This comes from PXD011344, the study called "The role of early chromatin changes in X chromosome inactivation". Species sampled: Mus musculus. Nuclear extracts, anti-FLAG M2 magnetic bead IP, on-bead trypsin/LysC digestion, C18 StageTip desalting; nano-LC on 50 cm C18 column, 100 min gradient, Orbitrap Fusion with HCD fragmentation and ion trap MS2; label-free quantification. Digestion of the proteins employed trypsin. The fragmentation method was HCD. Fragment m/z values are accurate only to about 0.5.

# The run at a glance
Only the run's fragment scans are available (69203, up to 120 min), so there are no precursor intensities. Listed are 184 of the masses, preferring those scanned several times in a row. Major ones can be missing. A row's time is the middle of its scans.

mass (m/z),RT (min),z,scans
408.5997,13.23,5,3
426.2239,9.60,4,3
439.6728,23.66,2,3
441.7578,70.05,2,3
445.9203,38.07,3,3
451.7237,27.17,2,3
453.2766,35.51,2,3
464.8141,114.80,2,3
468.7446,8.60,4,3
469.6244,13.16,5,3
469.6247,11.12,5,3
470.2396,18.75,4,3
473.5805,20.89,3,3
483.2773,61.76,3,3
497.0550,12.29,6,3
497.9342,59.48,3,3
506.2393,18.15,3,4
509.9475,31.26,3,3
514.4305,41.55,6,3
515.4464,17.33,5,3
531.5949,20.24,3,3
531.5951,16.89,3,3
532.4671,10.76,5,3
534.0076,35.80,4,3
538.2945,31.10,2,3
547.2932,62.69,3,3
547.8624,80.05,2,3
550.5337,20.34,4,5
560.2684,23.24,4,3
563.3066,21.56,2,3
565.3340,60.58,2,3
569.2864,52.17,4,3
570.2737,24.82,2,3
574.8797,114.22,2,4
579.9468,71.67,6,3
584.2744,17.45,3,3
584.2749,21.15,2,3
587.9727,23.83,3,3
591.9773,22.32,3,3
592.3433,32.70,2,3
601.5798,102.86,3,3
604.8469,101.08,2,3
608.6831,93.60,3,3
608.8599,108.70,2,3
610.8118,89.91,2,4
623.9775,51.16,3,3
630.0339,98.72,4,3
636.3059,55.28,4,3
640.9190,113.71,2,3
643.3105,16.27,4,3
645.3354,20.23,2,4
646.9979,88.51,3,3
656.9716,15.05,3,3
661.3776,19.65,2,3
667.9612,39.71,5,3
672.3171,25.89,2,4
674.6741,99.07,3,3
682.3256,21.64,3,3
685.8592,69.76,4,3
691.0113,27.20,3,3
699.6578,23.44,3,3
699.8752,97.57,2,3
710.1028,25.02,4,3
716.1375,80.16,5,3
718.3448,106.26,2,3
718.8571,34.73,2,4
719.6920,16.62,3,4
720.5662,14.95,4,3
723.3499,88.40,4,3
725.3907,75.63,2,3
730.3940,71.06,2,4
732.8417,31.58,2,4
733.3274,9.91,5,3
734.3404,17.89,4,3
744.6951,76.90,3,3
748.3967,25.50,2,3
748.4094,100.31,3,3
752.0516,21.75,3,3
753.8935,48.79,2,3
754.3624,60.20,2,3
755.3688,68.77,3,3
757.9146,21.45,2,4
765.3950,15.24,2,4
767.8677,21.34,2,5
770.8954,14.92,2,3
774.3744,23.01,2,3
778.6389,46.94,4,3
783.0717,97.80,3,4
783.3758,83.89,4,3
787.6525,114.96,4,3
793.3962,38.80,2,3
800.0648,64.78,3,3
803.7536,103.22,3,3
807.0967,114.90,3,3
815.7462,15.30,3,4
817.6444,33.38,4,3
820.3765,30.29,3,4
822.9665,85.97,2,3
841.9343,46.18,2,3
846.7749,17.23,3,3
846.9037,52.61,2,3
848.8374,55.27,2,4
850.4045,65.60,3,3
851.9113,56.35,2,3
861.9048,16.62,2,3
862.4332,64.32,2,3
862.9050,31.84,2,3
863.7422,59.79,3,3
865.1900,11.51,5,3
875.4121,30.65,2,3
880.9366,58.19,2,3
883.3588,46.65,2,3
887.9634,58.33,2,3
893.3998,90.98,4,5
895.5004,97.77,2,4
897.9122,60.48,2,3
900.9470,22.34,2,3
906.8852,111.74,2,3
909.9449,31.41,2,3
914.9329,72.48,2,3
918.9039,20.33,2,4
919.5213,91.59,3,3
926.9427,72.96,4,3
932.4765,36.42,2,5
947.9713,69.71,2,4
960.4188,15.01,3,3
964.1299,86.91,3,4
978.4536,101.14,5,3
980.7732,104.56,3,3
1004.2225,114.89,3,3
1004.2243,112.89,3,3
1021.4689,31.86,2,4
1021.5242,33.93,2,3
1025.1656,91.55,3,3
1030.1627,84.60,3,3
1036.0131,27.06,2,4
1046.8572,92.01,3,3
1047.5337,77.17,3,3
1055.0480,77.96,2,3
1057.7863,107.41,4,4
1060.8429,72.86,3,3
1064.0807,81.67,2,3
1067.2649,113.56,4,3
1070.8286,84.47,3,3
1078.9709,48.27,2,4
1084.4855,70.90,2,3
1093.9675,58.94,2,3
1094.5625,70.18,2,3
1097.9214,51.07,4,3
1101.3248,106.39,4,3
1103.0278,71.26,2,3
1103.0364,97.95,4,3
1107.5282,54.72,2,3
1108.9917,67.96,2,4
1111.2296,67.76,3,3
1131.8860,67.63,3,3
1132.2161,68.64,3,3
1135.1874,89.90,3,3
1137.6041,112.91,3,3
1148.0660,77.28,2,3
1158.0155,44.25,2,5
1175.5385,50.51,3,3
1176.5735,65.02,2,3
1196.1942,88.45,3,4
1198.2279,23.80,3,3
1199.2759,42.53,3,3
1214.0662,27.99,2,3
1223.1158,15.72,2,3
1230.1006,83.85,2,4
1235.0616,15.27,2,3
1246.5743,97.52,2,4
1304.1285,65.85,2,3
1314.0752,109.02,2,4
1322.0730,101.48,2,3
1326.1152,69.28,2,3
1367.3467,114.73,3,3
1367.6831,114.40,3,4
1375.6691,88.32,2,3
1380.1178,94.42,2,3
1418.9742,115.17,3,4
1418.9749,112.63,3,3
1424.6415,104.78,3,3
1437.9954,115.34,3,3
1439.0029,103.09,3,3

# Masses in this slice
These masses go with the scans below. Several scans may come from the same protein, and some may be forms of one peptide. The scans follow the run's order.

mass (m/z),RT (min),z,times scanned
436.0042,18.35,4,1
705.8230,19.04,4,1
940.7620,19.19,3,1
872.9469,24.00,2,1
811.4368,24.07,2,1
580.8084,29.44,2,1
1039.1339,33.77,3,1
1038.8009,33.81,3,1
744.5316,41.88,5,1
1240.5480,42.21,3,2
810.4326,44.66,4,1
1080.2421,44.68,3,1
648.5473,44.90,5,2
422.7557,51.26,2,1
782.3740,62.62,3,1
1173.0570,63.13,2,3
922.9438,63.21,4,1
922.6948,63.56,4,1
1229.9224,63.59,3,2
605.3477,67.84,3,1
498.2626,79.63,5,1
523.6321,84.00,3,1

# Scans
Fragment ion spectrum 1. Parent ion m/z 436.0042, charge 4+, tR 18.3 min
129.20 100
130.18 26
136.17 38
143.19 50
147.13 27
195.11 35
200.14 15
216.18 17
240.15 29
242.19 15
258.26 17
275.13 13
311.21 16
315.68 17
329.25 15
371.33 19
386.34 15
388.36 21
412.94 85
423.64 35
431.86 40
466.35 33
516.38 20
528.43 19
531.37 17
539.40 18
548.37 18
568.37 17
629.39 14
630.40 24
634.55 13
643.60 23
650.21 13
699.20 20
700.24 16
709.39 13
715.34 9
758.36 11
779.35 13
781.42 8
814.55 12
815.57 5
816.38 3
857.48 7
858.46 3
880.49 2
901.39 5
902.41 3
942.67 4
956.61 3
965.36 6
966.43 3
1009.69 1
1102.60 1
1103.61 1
Peptide matches: {"QQAQETLKNALKLQK": 0.99}
Annotated peaks:
y1-H2O or b2++ 129.20
y1 147.13
y3++ 195.11
b2-NH3 240.15
y2-NH3 258.26
y2 275.13
b3-NH3 311.21
y3-NH3 371.33
y10+++ 386.34
y3 388.36
parent-H2O++++ 431.86
y4 516.38
y9++ 528.43
y5 629.39
y11-H2O++ 634.55
y11++ 643.60
b7-H2O 781.42
y7 814.55
y7 isotope 815.57
y8 942.67

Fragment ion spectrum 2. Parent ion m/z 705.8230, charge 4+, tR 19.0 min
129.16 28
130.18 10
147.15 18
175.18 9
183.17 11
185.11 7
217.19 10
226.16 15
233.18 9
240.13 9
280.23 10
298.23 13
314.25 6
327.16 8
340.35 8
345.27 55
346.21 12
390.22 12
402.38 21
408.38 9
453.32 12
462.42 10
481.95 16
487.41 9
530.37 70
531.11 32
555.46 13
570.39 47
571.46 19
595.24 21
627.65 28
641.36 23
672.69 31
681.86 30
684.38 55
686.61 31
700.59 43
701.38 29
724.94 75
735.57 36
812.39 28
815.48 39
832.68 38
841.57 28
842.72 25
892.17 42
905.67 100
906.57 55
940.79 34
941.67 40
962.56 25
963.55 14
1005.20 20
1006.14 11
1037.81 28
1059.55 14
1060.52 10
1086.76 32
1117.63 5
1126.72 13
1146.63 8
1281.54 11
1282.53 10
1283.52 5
Peptide matches: {"TDSGMHALMAHEPSESAGAQQNPQPTK": 0.90}
Annotated peaks:
y1-H2O 129.16
y1 147.15
b2 217.19
y3-H2O 327.16
y3 345.27
y5 570.39
y5 isotope 571.46
b12++ 641.36
y6 684.38
y7 812.39
b16-H2O++ 832.68
b16++ 841.57
b26+++ 892.17
b18++ 905.67
b19++ or y8 940.79
b20++ 1005.20
b12 1281.54
b12 isotope 1282.53

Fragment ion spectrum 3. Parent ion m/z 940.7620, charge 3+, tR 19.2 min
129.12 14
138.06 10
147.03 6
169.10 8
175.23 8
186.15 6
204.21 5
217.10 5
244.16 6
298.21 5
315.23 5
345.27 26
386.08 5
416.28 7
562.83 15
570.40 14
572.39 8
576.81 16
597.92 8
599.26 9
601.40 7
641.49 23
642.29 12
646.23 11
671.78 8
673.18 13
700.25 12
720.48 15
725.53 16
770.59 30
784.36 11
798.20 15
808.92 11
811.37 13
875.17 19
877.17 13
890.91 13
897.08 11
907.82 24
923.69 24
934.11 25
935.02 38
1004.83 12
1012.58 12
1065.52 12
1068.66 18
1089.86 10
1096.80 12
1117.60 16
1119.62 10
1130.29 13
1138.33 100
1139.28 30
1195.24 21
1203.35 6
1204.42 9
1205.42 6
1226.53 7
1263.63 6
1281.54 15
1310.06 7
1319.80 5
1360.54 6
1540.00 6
The same neutral mass as scan 2, in a different charge state and at about the same time. Recurring here: scan 2's b2, b12, b12++, y1, y3 and y5.
Peptide matches: {"TDSGMHALMAHEPSESAGAQQNPQPTK": 0.99}
Annotated peaks:
y1-H2O 129.12
y1 147.03
b2 217.10
b6++ 315.23
y3 345.27
y5 570.40
b11++ 576.81
b12++ 641.49
b7 700.25
y15++ 770.59
b15++ 798.20
b17++ 877.17
parent-H2O+++ 935.02
y19++ or b20++ 1004.83
y10 1068.66
y21++ 1096.80
y12 1226.53
b12-H2O 1263.63
b12 1281.54

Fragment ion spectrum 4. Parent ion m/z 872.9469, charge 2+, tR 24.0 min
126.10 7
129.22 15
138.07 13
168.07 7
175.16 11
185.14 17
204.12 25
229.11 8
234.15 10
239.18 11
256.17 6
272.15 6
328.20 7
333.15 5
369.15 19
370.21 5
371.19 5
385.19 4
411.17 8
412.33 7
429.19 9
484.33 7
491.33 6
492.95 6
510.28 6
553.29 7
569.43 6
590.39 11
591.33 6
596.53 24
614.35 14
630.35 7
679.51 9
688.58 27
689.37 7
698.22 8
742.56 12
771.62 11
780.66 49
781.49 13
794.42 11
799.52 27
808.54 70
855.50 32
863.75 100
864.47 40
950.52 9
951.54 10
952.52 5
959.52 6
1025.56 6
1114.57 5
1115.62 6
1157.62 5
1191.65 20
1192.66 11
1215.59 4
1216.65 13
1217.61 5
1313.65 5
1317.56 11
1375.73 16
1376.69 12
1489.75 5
Peptide matches: none found

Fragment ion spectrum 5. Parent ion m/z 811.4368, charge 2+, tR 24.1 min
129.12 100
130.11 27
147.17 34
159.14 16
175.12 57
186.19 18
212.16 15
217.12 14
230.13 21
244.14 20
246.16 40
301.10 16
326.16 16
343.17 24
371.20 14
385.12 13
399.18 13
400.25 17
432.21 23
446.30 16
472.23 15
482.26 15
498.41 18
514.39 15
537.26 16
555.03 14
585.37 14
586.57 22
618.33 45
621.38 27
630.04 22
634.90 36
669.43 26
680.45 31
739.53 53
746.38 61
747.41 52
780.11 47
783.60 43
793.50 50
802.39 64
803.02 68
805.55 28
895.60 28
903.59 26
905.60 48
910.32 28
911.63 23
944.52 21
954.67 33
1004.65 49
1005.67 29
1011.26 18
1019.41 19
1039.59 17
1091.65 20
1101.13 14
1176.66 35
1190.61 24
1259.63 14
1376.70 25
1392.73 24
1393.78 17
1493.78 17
Peptide matches: {"KTSEGDVSVTSVSVVK": 0.99}
Annotated peaks:
y1-H2O 129.12
y1 147.17
b2-H2O 212.16
b2 230.13
y2 246.16
y4 432.21
b4 446.30
y5-NH3 514.39
b6 or y6 618.33
parent-H2O++ 802.39
b9 903.59
y9 905.60
y10 1004.65
y10 isotope 1005.67
b11 1091.65
y12 1176.66
b12 1190.61
b13-H2O 1259.63
b14 1376.70
y14 1392.73
y14 isotope 1393.78
y15 1493.78

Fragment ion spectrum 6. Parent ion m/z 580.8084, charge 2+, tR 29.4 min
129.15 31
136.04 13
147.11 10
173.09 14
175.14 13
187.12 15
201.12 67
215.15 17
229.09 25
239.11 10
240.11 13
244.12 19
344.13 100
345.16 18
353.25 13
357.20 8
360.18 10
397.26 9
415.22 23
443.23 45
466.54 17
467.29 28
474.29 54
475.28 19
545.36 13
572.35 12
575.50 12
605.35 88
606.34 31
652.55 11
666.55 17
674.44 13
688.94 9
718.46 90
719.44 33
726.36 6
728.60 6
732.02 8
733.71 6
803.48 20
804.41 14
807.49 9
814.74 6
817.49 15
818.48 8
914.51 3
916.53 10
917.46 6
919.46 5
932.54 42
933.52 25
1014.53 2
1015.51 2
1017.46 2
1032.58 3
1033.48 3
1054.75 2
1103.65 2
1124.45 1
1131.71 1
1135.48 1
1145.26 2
Peptide matches: {"DIDVIMGGGRK": 0.99}
Annotated peaks:
y1-H2O 129.15
y1 147.11
a2 201.12
b2 229.09
b3 344.13
y3 360.18
a4 415.22
b4 443.23
y5 474.29
y5 isotope 475.28
y6 605.35
y6 isotope 606.34
y7 718.46
y7 isotope 719.44
b7-H2O 726.36
y8 817.49
y8 isotope 818.48
y9-H2O 914.51
y9 932.54
y9 isotope 933.52
b10 1014.53

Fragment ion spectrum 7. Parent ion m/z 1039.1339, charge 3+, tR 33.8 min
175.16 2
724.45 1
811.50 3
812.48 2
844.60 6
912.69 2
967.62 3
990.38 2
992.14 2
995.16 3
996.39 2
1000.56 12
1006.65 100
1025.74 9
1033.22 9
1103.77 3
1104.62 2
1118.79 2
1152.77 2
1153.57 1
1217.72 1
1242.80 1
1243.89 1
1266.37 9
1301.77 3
Peptide matches: {"R[+0.9840]KISNDMEEMCGILDLYMYEDLNYR": 0.20, "RKISN[+0.9840]DMEEMCGILDLYMYEDLNYR": 0.15}
Too few site-determining ions to place the modification firmly.
Annotated peaks for the leading candidate:
y1 175.16
b14++ 811.50
y16++ 1006.65
parent-H2O+++ 1033.22
y8 1103.77
y9 1266.37

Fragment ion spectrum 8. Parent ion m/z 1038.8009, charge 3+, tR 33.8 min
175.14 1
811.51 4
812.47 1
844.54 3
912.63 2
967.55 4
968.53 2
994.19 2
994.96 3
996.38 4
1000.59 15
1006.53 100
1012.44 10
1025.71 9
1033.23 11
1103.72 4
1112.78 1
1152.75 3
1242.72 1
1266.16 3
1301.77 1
Peptide matches: {"RKISNDMEEMCGILDLYMYEDLNYR": 0.60}
Annotated peaks:
y1 175.14
y16++ or b17++ 1006.53
parent-H2O+++ 1033.23

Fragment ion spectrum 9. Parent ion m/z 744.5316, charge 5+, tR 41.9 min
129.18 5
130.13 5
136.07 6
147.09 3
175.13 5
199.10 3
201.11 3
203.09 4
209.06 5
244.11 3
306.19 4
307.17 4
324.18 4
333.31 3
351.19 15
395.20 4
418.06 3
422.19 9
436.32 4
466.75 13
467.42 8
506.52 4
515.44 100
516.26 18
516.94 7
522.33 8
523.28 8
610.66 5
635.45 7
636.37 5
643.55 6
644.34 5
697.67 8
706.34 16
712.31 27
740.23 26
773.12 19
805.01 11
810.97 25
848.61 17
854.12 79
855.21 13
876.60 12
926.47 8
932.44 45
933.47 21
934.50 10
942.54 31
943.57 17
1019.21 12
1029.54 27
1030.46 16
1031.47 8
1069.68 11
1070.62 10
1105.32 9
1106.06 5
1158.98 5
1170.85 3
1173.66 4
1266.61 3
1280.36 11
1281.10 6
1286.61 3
Peptide matches: {"VNHATPSAAYAHSADRDWYSDNEMPPEALSQGCK": 0.99}
Annotated peaks:
y1-H2O 129.18
imm Y 136.07
y1 147.09
b3-H2O 333.31
b3 351.19
b4 422.19
y9++ 466.75
y10++ 515.44
y5 522.33
y6 635.45
y7 706.34
b21+++ 773.12
y21+++ or b22-H2O+++ 805.01
b22+++ 810.97
b23+++ 854.12
y9 932.44
y9 isotope 933.47
y10 1029.54
y10 isotope 1030.46
y20++ 1170.85
b23++ 1280.36

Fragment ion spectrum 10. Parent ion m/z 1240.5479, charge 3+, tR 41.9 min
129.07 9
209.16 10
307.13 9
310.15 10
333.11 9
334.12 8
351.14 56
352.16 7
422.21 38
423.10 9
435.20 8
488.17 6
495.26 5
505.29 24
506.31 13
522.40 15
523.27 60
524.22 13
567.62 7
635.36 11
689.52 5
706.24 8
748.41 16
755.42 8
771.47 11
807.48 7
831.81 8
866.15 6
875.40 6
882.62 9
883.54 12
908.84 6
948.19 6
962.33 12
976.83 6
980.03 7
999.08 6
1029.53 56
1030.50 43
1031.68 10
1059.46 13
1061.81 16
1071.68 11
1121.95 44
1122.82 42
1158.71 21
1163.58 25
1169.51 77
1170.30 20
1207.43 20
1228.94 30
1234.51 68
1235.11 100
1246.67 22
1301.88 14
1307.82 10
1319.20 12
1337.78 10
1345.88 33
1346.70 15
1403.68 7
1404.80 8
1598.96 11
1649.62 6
Peptide matches: {"VNHATPSAAYAHSADRDWYSDNEMPPEALSQGCK picked at isotope +1": 0.35}
Annotated peaks:
y1-H2O 129.07
y3 307.13
b3-H2O 333.11
b3 351.14
b3 isotope 352.16
b4 422.21
b4 isotope 423.10
y4 435.20
a5 495.26
b5-H2O 505.29
y5 522.40
b5 523.27
b5 isotope 524.22
y6 635.36
y7 706.24
b26+++ 962.33
y10 1029.53
y10 isotope 1030.50
b21++ 1158.71
y32+++ 1169.51
parent-H2O+++ 1234.51
b24++ 1345.88
y13 1403.68
y29++ 1598.96

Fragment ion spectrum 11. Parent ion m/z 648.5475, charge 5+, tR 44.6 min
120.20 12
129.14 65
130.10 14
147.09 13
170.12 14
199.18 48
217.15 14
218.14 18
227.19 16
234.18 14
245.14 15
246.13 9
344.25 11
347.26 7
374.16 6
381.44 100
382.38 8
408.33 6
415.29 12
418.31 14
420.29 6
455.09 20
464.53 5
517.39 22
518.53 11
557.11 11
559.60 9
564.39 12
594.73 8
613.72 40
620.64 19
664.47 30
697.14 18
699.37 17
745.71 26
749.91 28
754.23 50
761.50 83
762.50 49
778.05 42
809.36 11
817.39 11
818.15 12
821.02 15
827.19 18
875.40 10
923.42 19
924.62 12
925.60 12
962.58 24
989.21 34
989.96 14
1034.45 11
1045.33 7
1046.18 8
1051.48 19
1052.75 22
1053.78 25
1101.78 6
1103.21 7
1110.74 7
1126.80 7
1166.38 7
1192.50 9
Peptide matches: {"ILKGQLHHNTGEETRLEMDKFPFVALSK": 0.99}
Annotated peaks:
imm F 120.20
y1-H2O 129.14
y1 147.09
a2 199.18
y2-NH3 217.15
b2 227.19
y2 234.18
y3 347.26
y7++ 381.44
y4 418.31
y8++ 455.09
b8++ 464.53
y5 517.39
y6 664.47
y7 761.50
y7 isotope 762.50
b20+++ 778.05
y21+++ 817.39
y25+++ 962.58
b20++ 1166.38

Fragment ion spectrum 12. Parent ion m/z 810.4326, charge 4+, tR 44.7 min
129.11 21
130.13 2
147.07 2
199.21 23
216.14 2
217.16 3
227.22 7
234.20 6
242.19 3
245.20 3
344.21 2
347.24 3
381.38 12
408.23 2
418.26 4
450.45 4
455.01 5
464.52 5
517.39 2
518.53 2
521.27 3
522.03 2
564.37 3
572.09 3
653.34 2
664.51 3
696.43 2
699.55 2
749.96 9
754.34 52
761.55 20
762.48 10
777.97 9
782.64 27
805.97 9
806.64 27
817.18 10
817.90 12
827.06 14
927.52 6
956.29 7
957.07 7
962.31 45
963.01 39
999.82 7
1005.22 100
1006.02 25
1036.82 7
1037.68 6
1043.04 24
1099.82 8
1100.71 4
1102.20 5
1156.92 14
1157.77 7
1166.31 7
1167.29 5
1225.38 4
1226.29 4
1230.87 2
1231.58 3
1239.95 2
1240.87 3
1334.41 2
The same neutral mass as scan 11, at another charge and at about the same time. Recurring here: scan 11's y4, y5, y6, y7, y7++, y8++, y21+++ and y25+++.
Peptide matches: {"ILKGQLHHNTGEETRLEMDKFPFVALSK": 0.99}
Annotated peaks:
y1-H2O 129.11
y1 147.07
a2 199.21
y2-H2O 216.14
y2-NH3 217.16
b2 227.22
y2 234.20
y3 347.24
y7++ 381.38
y4 418.26
y8++ 455.01
b8++ 464.52
y5 517.39
b9++ 521.27
b6 653.34
y6 664.51
y7 761.55
y7 isotope 762.48
b20+++ 777.97
parent-H2O++++ 805.97
y21+++ 817.18
b21+++ 827.06
b8 927.52
y25+++ 962.31
y26+++ 1005.22
y27+++ 1043.04
y19++ 1099.82
b19++ 1102.20
y20++ 1156.92
b20++ 1166.31
y21++ 1225.38
b21++ 1239.95

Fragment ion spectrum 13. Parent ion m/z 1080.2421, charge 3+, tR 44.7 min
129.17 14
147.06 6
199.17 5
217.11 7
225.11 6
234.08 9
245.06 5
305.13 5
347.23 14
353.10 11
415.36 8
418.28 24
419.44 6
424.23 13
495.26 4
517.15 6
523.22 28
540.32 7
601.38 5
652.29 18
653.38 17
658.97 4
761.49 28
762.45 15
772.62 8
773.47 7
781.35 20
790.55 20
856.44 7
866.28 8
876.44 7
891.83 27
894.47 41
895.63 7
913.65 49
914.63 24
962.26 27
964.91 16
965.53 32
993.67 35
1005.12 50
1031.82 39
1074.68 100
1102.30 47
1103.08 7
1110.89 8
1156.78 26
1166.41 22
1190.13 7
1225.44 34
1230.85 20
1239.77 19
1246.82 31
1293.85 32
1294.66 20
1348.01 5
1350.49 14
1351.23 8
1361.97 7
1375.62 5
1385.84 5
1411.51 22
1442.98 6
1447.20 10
The same neutral mass as scan 12, at another charge and at about the same time. Recurring here: scan 12's y2, y3, y4, y7, y20++, y21++, y25+++ and y26+++.
Peptide matches: {"ILKGQLHHNTGEETRLEMDKFPFVALSK": 0.99}
Annotated peaks:
y1-H2O 129.17
y1 147.06
a2 199.17
y2-NH3 217.11
y2 234.08
y3 347.23
y4 418.28
y4 isotope 419.44
b5-NH3 523.22
b5 540.32
y7 761.49
y7 isotope 762.45
b7-H2O 772.62
b7 790.55
y15++ 891.83
y25+++ 962.26
b25+++ 964.91
y26+++ 1005.12
b27+++ 1031.82
parent-H2O+++ 1074.68
b19++ 1102.30
y20++ 1156.78
b20++ 1166.41
y21++ 1225.44
b21-H2O++ 1230.85
b21++ 1239.77
y22++ 1293.85
y23++ 1350.49
b23++ 1361.97
b24++ or y12 1411.51
y25++ 1442.98
b25++ 1447.20

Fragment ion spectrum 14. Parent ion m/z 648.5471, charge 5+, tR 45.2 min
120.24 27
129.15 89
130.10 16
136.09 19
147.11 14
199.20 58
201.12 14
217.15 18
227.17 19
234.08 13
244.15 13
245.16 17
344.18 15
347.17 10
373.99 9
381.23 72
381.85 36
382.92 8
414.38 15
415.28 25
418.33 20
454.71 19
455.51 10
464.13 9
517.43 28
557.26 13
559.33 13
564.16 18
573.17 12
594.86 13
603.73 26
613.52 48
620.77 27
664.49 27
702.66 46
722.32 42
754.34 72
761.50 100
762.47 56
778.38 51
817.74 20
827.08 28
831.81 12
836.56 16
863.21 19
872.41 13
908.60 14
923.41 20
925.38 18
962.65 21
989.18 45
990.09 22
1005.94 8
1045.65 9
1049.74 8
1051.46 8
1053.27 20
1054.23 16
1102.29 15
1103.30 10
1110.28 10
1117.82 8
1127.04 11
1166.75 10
The same precursor as scan 11. Shared peaks include that scan's y1, y2, y3, y4, y5, y6, y7 and y7++.
Peptide matches: {"ILKGQLHHNTGEETRLEMDKFPFVALSK": 0.99}
Annotated peaks:
imm F 120.24
y1-H2O 129.15
y1 147.11
a2 199.20
y2-NH3 217.15
b2 227.17
y2 234.08
y3 347.17
y7++ 381.23
y4 418.33
y5 517.43
y15+++ 594.86
y6 664.49
y7 761.50
y7 isotope 762.47
b21+++ 827.08
y8 908.60
b19++ 1102.29

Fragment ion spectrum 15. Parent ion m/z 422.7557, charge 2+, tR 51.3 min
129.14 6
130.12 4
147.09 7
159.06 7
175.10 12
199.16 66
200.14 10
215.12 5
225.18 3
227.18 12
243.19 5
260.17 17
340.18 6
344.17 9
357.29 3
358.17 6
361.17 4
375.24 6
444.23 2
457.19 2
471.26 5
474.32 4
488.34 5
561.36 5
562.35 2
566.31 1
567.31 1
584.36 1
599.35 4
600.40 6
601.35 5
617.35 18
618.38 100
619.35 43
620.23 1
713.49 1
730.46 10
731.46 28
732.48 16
Peptide matches: {"LLGSLWR": 0.99}
Annotated peaks:
imm W 159.06
y1 175.10
a2 199.16
b2 227.18
y2-NH3 344.17
y2 361.17
y3 474.32
y4 561.36
y4 isotope 562.35
y5-H2O 600.40
y5 618.38
y5 isotope 619.35
y6-H2O 713.49
y6 731.46
y6 isotope 732.48

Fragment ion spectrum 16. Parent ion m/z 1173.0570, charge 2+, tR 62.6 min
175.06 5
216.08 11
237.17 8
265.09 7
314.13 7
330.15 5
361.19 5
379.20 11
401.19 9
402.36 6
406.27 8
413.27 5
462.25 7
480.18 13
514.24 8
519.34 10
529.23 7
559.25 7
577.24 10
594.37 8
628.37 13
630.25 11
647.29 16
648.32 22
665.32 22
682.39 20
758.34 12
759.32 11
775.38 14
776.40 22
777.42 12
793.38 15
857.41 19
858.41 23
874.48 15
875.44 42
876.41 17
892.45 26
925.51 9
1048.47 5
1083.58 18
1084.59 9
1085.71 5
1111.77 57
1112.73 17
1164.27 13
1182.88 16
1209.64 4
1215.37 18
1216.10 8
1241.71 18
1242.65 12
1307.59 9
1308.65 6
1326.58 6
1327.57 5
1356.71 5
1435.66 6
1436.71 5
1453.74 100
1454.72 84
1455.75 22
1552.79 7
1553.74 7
Peptide matches: {"TYNTNAQVPDSAGTATAYLCGVK": 0.99}
Annotated peaks:
a2 237.17
b2 265.09
b3-H2O 361.19
b3 379.20
y4 406.27
b4-H2O 462.25
b4 480.18
y5 519.34
b5-NH3 577.24
b5 594.37
b6-H2O 647.29
b6-NH3 648.32
b6 665.32
y6 682.39
b7-H2O 775.38
b7-NH3 776.40
b7-NH3 isotope 777.42
b7 793.38
b8-H2O 874.48
b8-NH3 875.44
b8-NH3 isotope 876.41
b8 892.45
y9 925.51
y11 1083.58
y11 isotope 1084.59
parent-H2O++ 1164.27
y13 1241.71
y13 isotope 1242.65
y14 1356.71
y15-H2O 1435.66
y15 1453.74
y15 isotope 1454.72
y16 1552.79
y16 isotope 1553.74

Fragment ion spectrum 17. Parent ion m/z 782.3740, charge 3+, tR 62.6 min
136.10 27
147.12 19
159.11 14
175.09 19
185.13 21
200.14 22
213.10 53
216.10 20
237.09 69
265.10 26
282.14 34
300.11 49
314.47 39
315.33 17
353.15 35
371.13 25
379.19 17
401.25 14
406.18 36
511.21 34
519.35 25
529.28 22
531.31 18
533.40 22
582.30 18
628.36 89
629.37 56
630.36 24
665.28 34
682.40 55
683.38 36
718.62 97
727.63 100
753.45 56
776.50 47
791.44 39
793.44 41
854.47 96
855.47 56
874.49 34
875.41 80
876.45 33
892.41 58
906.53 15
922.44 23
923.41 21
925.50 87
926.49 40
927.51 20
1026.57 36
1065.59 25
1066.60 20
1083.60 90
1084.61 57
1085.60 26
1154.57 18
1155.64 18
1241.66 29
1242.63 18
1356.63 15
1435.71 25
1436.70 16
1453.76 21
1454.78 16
The same neutral mass as scan 16, in a different charge state and at about the same time. Recurring here: scan 16's y4, y5, y6, y9, y11, y13, y14 and y15.
Peptide matches: {"TYNTNAQVPDSAGTATAYLCGVK": 0.99}
Annotated peaks:
imm Y 136.10
y1 147.12
a2 237.09
b2 265.10
b3 379.19
y4 406.18
y5 519.35
y11-H2O++ 533.40
b6 665.28
y6 682.40
y15++ 727.63
y7 753.45
parent-H2O+++ 776.50
b7 793.44
y8 854.47
y8 isotope 855.47
b8-H2O 874.49
b8-NH3 875.41
b8 892.41
y9 925.50
y9 isotope 926.49
y10 1026.57
y11-H2O 1065.59
y11-H2O isotope 1066.60
y11 1083.60
y11 isotope 1084.61
y12 1154.57
y13 1241.66
y13 isotope 1242.63
y14 1356.63
y15-H2O 1435.71
y15-H2O isotope 1436.70
y15 1453.76
y15 isotope 1454.78

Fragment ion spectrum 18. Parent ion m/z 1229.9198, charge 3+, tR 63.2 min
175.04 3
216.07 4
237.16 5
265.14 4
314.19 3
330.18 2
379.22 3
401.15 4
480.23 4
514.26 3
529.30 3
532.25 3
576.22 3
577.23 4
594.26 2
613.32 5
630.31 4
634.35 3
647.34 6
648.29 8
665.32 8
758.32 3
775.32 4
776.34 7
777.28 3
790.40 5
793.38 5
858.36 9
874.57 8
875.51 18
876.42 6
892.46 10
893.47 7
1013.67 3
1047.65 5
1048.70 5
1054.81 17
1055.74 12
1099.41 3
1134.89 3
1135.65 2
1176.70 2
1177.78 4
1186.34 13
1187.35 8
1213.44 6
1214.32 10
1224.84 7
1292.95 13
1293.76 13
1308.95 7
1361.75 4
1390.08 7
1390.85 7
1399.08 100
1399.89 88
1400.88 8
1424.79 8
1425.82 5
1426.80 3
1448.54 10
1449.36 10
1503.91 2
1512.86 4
Relative to scan 17, this peptide measures about 1342.64 Da heavier. The peaks in common include scan 17's b2, b3, b6, b7 and b8. Shifted by that mass, divided by the ion's charge: that scan's y15++ to 1399.08 (y29++ here).
Peptide matches: {"TYNTNAQVPDSAGTATAYLCGVKANEGTVGVSAATER": 0.99}
Annotated peaks:
y1 175.04
a2 237.16
b2 265.14
b3 379.22
b4 480.23
y5-H2O 529.30
b5-H2O 576.22
b5-NH3 577.23
b5 594.26
y6 634.35
b6-H2O 647.34
b6-NH3 648.29
b6 665.32
b7-H2O 775.32
b7-NH3 776.34
b7-NH3 isotope 777.28
y8 790.40
b7 793.38
b8-H2O or y18++ 874.57
b8 892.46
b8 isotope 893.47
y11 1047.65
y21++ 1048.70
y23++ 1134.89
y27++ 1292.95
y14 1361.75
y29++ 1399.08
y30++ 1448.54
b29++ 1449.36

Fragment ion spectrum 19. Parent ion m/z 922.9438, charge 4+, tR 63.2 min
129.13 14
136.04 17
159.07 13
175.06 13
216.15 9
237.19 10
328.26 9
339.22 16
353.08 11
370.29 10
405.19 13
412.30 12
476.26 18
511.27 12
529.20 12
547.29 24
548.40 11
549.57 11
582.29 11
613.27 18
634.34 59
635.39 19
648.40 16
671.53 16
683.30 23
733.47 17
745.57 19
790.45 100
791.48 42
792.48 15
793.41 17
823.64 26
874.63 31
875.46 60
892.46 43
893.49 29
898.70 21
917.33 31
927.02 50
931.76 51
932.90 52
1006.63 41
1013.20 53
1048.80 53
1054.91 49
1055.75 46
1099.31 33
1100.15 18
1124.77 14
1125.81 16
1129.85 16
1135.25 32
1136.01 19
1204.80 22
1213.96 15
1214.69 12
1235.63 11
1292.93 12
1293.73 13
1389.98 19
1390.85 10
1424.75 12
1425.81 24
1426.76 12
Compared with scan 18, the neutral mass is about 1.01 Da heavier. Shared peaks include scan 18's b7, b8, y1, y6, y8, y21++ and y23++.
Peptide matches: {"TYNTNAQVPDSAGTATAYLCGVKAN[+0.9840]EGTVGVSAATER": 0.60, "TYNTNAQVPDSAGTATAYLCGVKANEGTVGVSAATER picked at isotope +1": 0.20}
Either deamidation, or the instrument picked a heavier isotope.
Annotated peaks for the leading candidate:
imm Y 136.04
y1 175.06
a2 237.19
y3 405.19
y4 476.26
y5-H2O 529.20
y5 547.29
y5 isotope 548.40
y6 634.34
y6 isotope 635.39
y7 733.47
y8 790.45
y8 isotope 791.48
b7 793.41
y18++ 875.46
b8 892.46
b8 isotope 893.49
y19++ 931.76
b20-H2O++ or y20++ 1013.20
y21++ 1048.80
y23++ 1135.25
y25++ 1213.96

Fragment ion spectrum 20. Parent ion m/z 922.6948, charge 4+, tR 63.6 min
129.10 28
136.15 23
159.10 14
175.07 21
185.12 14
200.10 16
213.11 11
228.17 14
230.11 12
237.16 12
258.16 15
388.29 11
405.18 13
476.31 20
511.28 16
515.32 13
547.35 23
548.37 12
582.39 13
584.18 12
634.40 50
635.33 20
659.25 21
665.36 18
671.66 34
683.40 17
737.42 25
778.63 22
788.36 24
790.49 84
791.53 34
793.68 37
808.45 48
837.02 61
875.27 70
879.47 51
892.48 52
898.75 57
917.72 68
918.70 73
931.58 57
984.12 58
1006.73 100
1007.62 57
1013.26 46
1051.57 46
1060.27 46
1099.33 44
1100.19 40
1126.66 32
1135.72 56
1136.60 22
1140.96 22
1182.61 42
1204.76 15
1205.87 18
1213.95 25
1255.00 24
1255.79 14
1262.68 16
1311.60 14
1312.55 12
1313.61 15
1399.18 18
Same neutral mass as scan 18, in a different charge state and at about the same time. Shared peaks include scan 18's b6, b8, y1, y6 and y8.
Peptide matches: {"TYNTNAQVPDSAGTATAYLCGVKANEGTVGVSAATER": 0.90}
Annotated peaks:
imm Y 136.15
y1 175.07
a2 237.16
y3-NH3 388.29
y3 405.18
y4 476.31
y5 547.35
y6 634.40
y6 isotope 635.33
b6 665.36
y8 790.49
y8 isotope 791.53
y18++ 875.27
b8 892.48
y19++ 931.58
y20++ 1013.26
y22++ 1099.33
y25-H2O++ 1204.76
y25++ 1213.95
b12 1262.68

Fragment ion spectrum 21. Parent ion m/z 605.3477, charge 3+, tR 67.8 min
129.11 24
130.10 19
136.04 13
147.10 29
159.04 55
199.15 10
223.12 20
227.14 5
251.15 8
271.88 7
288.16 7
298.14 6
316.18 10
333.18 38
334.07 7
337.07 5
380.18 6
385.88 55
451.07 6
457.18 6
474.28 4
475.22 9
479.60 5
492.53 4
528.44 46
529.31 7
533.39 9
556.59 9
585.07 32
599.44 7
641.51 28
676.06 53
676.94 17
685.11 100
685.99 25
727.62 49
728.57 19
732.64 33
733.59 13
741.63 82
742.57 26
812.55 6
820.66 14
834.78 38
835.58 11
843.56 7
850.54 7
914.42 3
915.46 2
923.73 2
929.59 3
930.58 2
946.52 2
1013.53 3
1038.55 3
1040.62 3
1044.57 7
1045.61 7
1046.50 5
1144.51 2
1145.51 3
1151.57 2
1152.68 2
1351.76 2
Peptide matches: {"ARGTRLDGLDLISIWK": 0.99}
Annotated peaks:
y1-H2O 129.11
y1 147.10
imm W 159.04
b5++ 271.88
y2-NH3 316.18
y2 333.18
y6++ 380.18
b7++ 385.88
b10++ 528.44
y4 533.39
b15+++ 556.59
b11++ 585.07
parent-H2O+++ 599.44
b12++ 641.51
b13-H2O++ 676.06
b13++ 685.11
b14-H2O++ 732.64
b14++ 741.63
b15++ 834.78
b10-NH3 1038.55
y9 1044.57
b11-NH3 1151.57
b11-NH3 isotope 1152.68
b13-NH3 1351.76

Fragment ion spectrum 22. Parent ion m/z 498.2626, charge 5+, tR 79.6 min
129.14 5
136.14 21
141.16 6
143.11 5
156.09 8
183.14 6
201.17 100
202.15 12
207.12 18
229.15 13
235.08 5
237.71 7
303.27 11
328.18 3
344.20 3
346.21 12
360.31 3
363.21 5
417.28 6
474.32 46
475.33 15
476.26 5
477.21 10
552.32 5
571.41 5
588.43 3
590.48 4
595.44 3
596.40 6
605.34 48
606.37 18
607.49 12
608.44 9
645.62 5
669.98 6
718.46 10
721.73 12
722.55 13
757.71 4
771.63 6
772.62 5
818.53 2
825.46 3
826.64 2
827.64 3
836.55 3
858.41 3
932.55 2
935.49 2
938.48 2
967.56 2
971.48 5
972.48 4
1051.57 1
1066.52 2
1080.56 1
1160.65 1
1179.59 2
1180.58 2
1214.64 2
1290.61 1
Compared with scan 6, this peptide measures about 1326.67 Da heavier. Shared peaks include that scan's b2, y3, y5, y6, y7 and y9.
Peptide matches: {"DIAYQLMHNIKDIDVIMGGGRK": 0.99}
Annotated peaks:
y1-H2O 129.14
imm Y 136.14
a2 201.17
b2 229.15
y5++ 237.71
y2 303.27
y3 360.31
y4 417.28
y5 474.32
y5 isotope 475.33
y6 605.34
y6 isotope 606.37
y7 718.46
b12++ 721.73
y9 932.55
y11 1160.65

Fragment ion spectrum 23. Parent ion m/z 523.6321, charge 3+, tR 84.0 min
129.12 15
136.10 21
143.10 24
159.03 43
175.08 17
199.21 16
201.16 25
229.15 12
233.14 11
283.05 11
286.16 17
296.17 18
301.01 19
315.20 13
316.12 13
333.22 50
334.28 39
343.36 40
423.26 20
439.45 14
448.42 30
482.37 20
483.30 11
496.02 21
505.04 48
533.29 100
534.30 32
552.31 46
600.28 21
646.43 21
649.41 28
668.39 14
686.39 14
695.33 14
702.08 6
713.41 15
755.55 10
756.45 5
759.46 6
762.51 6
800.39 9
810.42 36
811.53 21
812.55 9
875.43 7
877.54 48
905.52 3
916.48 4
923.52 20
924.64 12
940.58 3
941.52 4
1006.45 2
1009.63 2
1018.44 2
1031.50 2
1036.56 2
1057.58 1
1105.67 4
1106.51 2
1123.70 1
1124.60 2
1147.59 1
Peptide matches: {"GTRLDGLD[-18.0106]LISIWK": 0.85}
Annotated peaks:
y1-H2O 129.12
b6++ 301.01
b3 315.20
y2-NH3 316.12
y2 333.22
y13+++ or y9-H2O++ 505.04
y4 533.29
y4 isotope 534.30
b6 600.28
y5 646.43
b7 713.41
y6 759.46
b8 810.42
b8 isotope 811.53
b9-H2O 905.52
b9 923.52
b9 isotope 924.64
b10 1036.56
b11-H2O 1105.67
b11-H2O isotope 1106.51
b11 1123.70
y10-NH3 1124.60

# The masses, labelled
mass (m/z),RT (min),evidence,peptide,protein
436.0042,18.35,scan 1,QQAQETLKNALKLQK,Alpl
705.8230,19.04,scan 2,TDSGMHALMAHEPSESAGAQQNPQPTK,Ssh2
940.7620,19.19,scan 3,TDSGMHALMAHEPSESAGAQQNPQPTK,Ssh2
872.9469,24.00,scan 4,no label,-
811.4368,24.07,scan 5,KTSEGDVSVTSVSVVK,Blm
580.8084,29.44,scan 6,DIDVIMGGGRK,Alpl
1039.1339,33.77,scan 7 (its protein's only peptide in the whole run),R[+0.9840]KISNDMEEMCGILDLYMYEDLNYR (only a guess),"Disks large homolog 5 N-terminal domain-containing protein (Q9CU95), if the peptide is right (rests on one peptide)"
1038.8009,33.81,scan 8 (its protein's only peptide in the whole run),RKISNDMEEMCGILDLYMYEDLNYR (uncertain),"Disks large homolog 5 N-terminal domain-containing protein (Q9CU95), if the peptide is right (rests on one peptide)"
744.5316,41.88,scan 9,VNHATPSAAYAHSADRDWYSDNEMPPEALSQGCK,Alpl
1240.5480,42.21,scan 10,VNHATPSAAYAHSADRDWYSDNEMPPEALSQGCK picked at isotope +1 (only a guess),"Alpl, if the peptide is right"
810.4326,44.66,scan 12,ILKGQLHHNTGEETRLEMDKFPFVALSK,Alpl
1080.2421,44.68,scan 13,ILKGQLHHNTGEETRLEMDKFPFVALSK,Alpl
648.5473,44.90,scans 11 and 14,ILKGQLHHNTGEETRLEMDKFPFVALSK,Alpl
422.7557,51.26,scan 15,LLGSLWR,Blm
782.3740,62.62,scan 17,TYNTNAQVPDSAGTATAYLCGVK,Alpl
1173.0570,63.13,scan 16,TYNTNAQVPDSAGTATAYLCGVK,Alpl
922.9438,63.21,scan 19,TYNTNAQVPDSAGTATAYLCGVKAN[+0.9840]EGTVGVSAATER (uncertain),"Alpl, if the peptide is right"
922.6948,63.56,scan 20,TYNTNAQVPDSAGTATAYLCGVKANEGTVGVSAATER,Alpl
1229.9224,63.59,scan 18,TYNTNAQVPDSAGTATAYLCGVKANEGTVGVSAATER,Alpl
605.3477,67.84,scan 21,ARGTRLDGLDLISIWK,Alpl
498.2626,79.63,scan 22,DIAYQLMHNIKDIDVIMGGGRK,Alpl
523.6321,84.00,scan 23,GTRLDGLD[-18.0106]LISIWK,Alpl

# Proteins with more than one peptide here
- Scans 1, 6, 9, 11, 12, 13, 14, 16, 17, 18, 20, 21, 22 and 23: 9 peptides of Alkaline phosphatase, tissue-nonspecific isozyme (Alpl, P09242). These scans cover residues 31-45, 72-136, 169-224 and 242-257 of its 524 residues. Scans 10 and 19 may belong here too.
- Scans 5 and 15: 2 peptides of RecQ-like DNA helicase BLM (Blm, O88700). These scans cover residues 40-55 and 428-434 of its 1416 residues.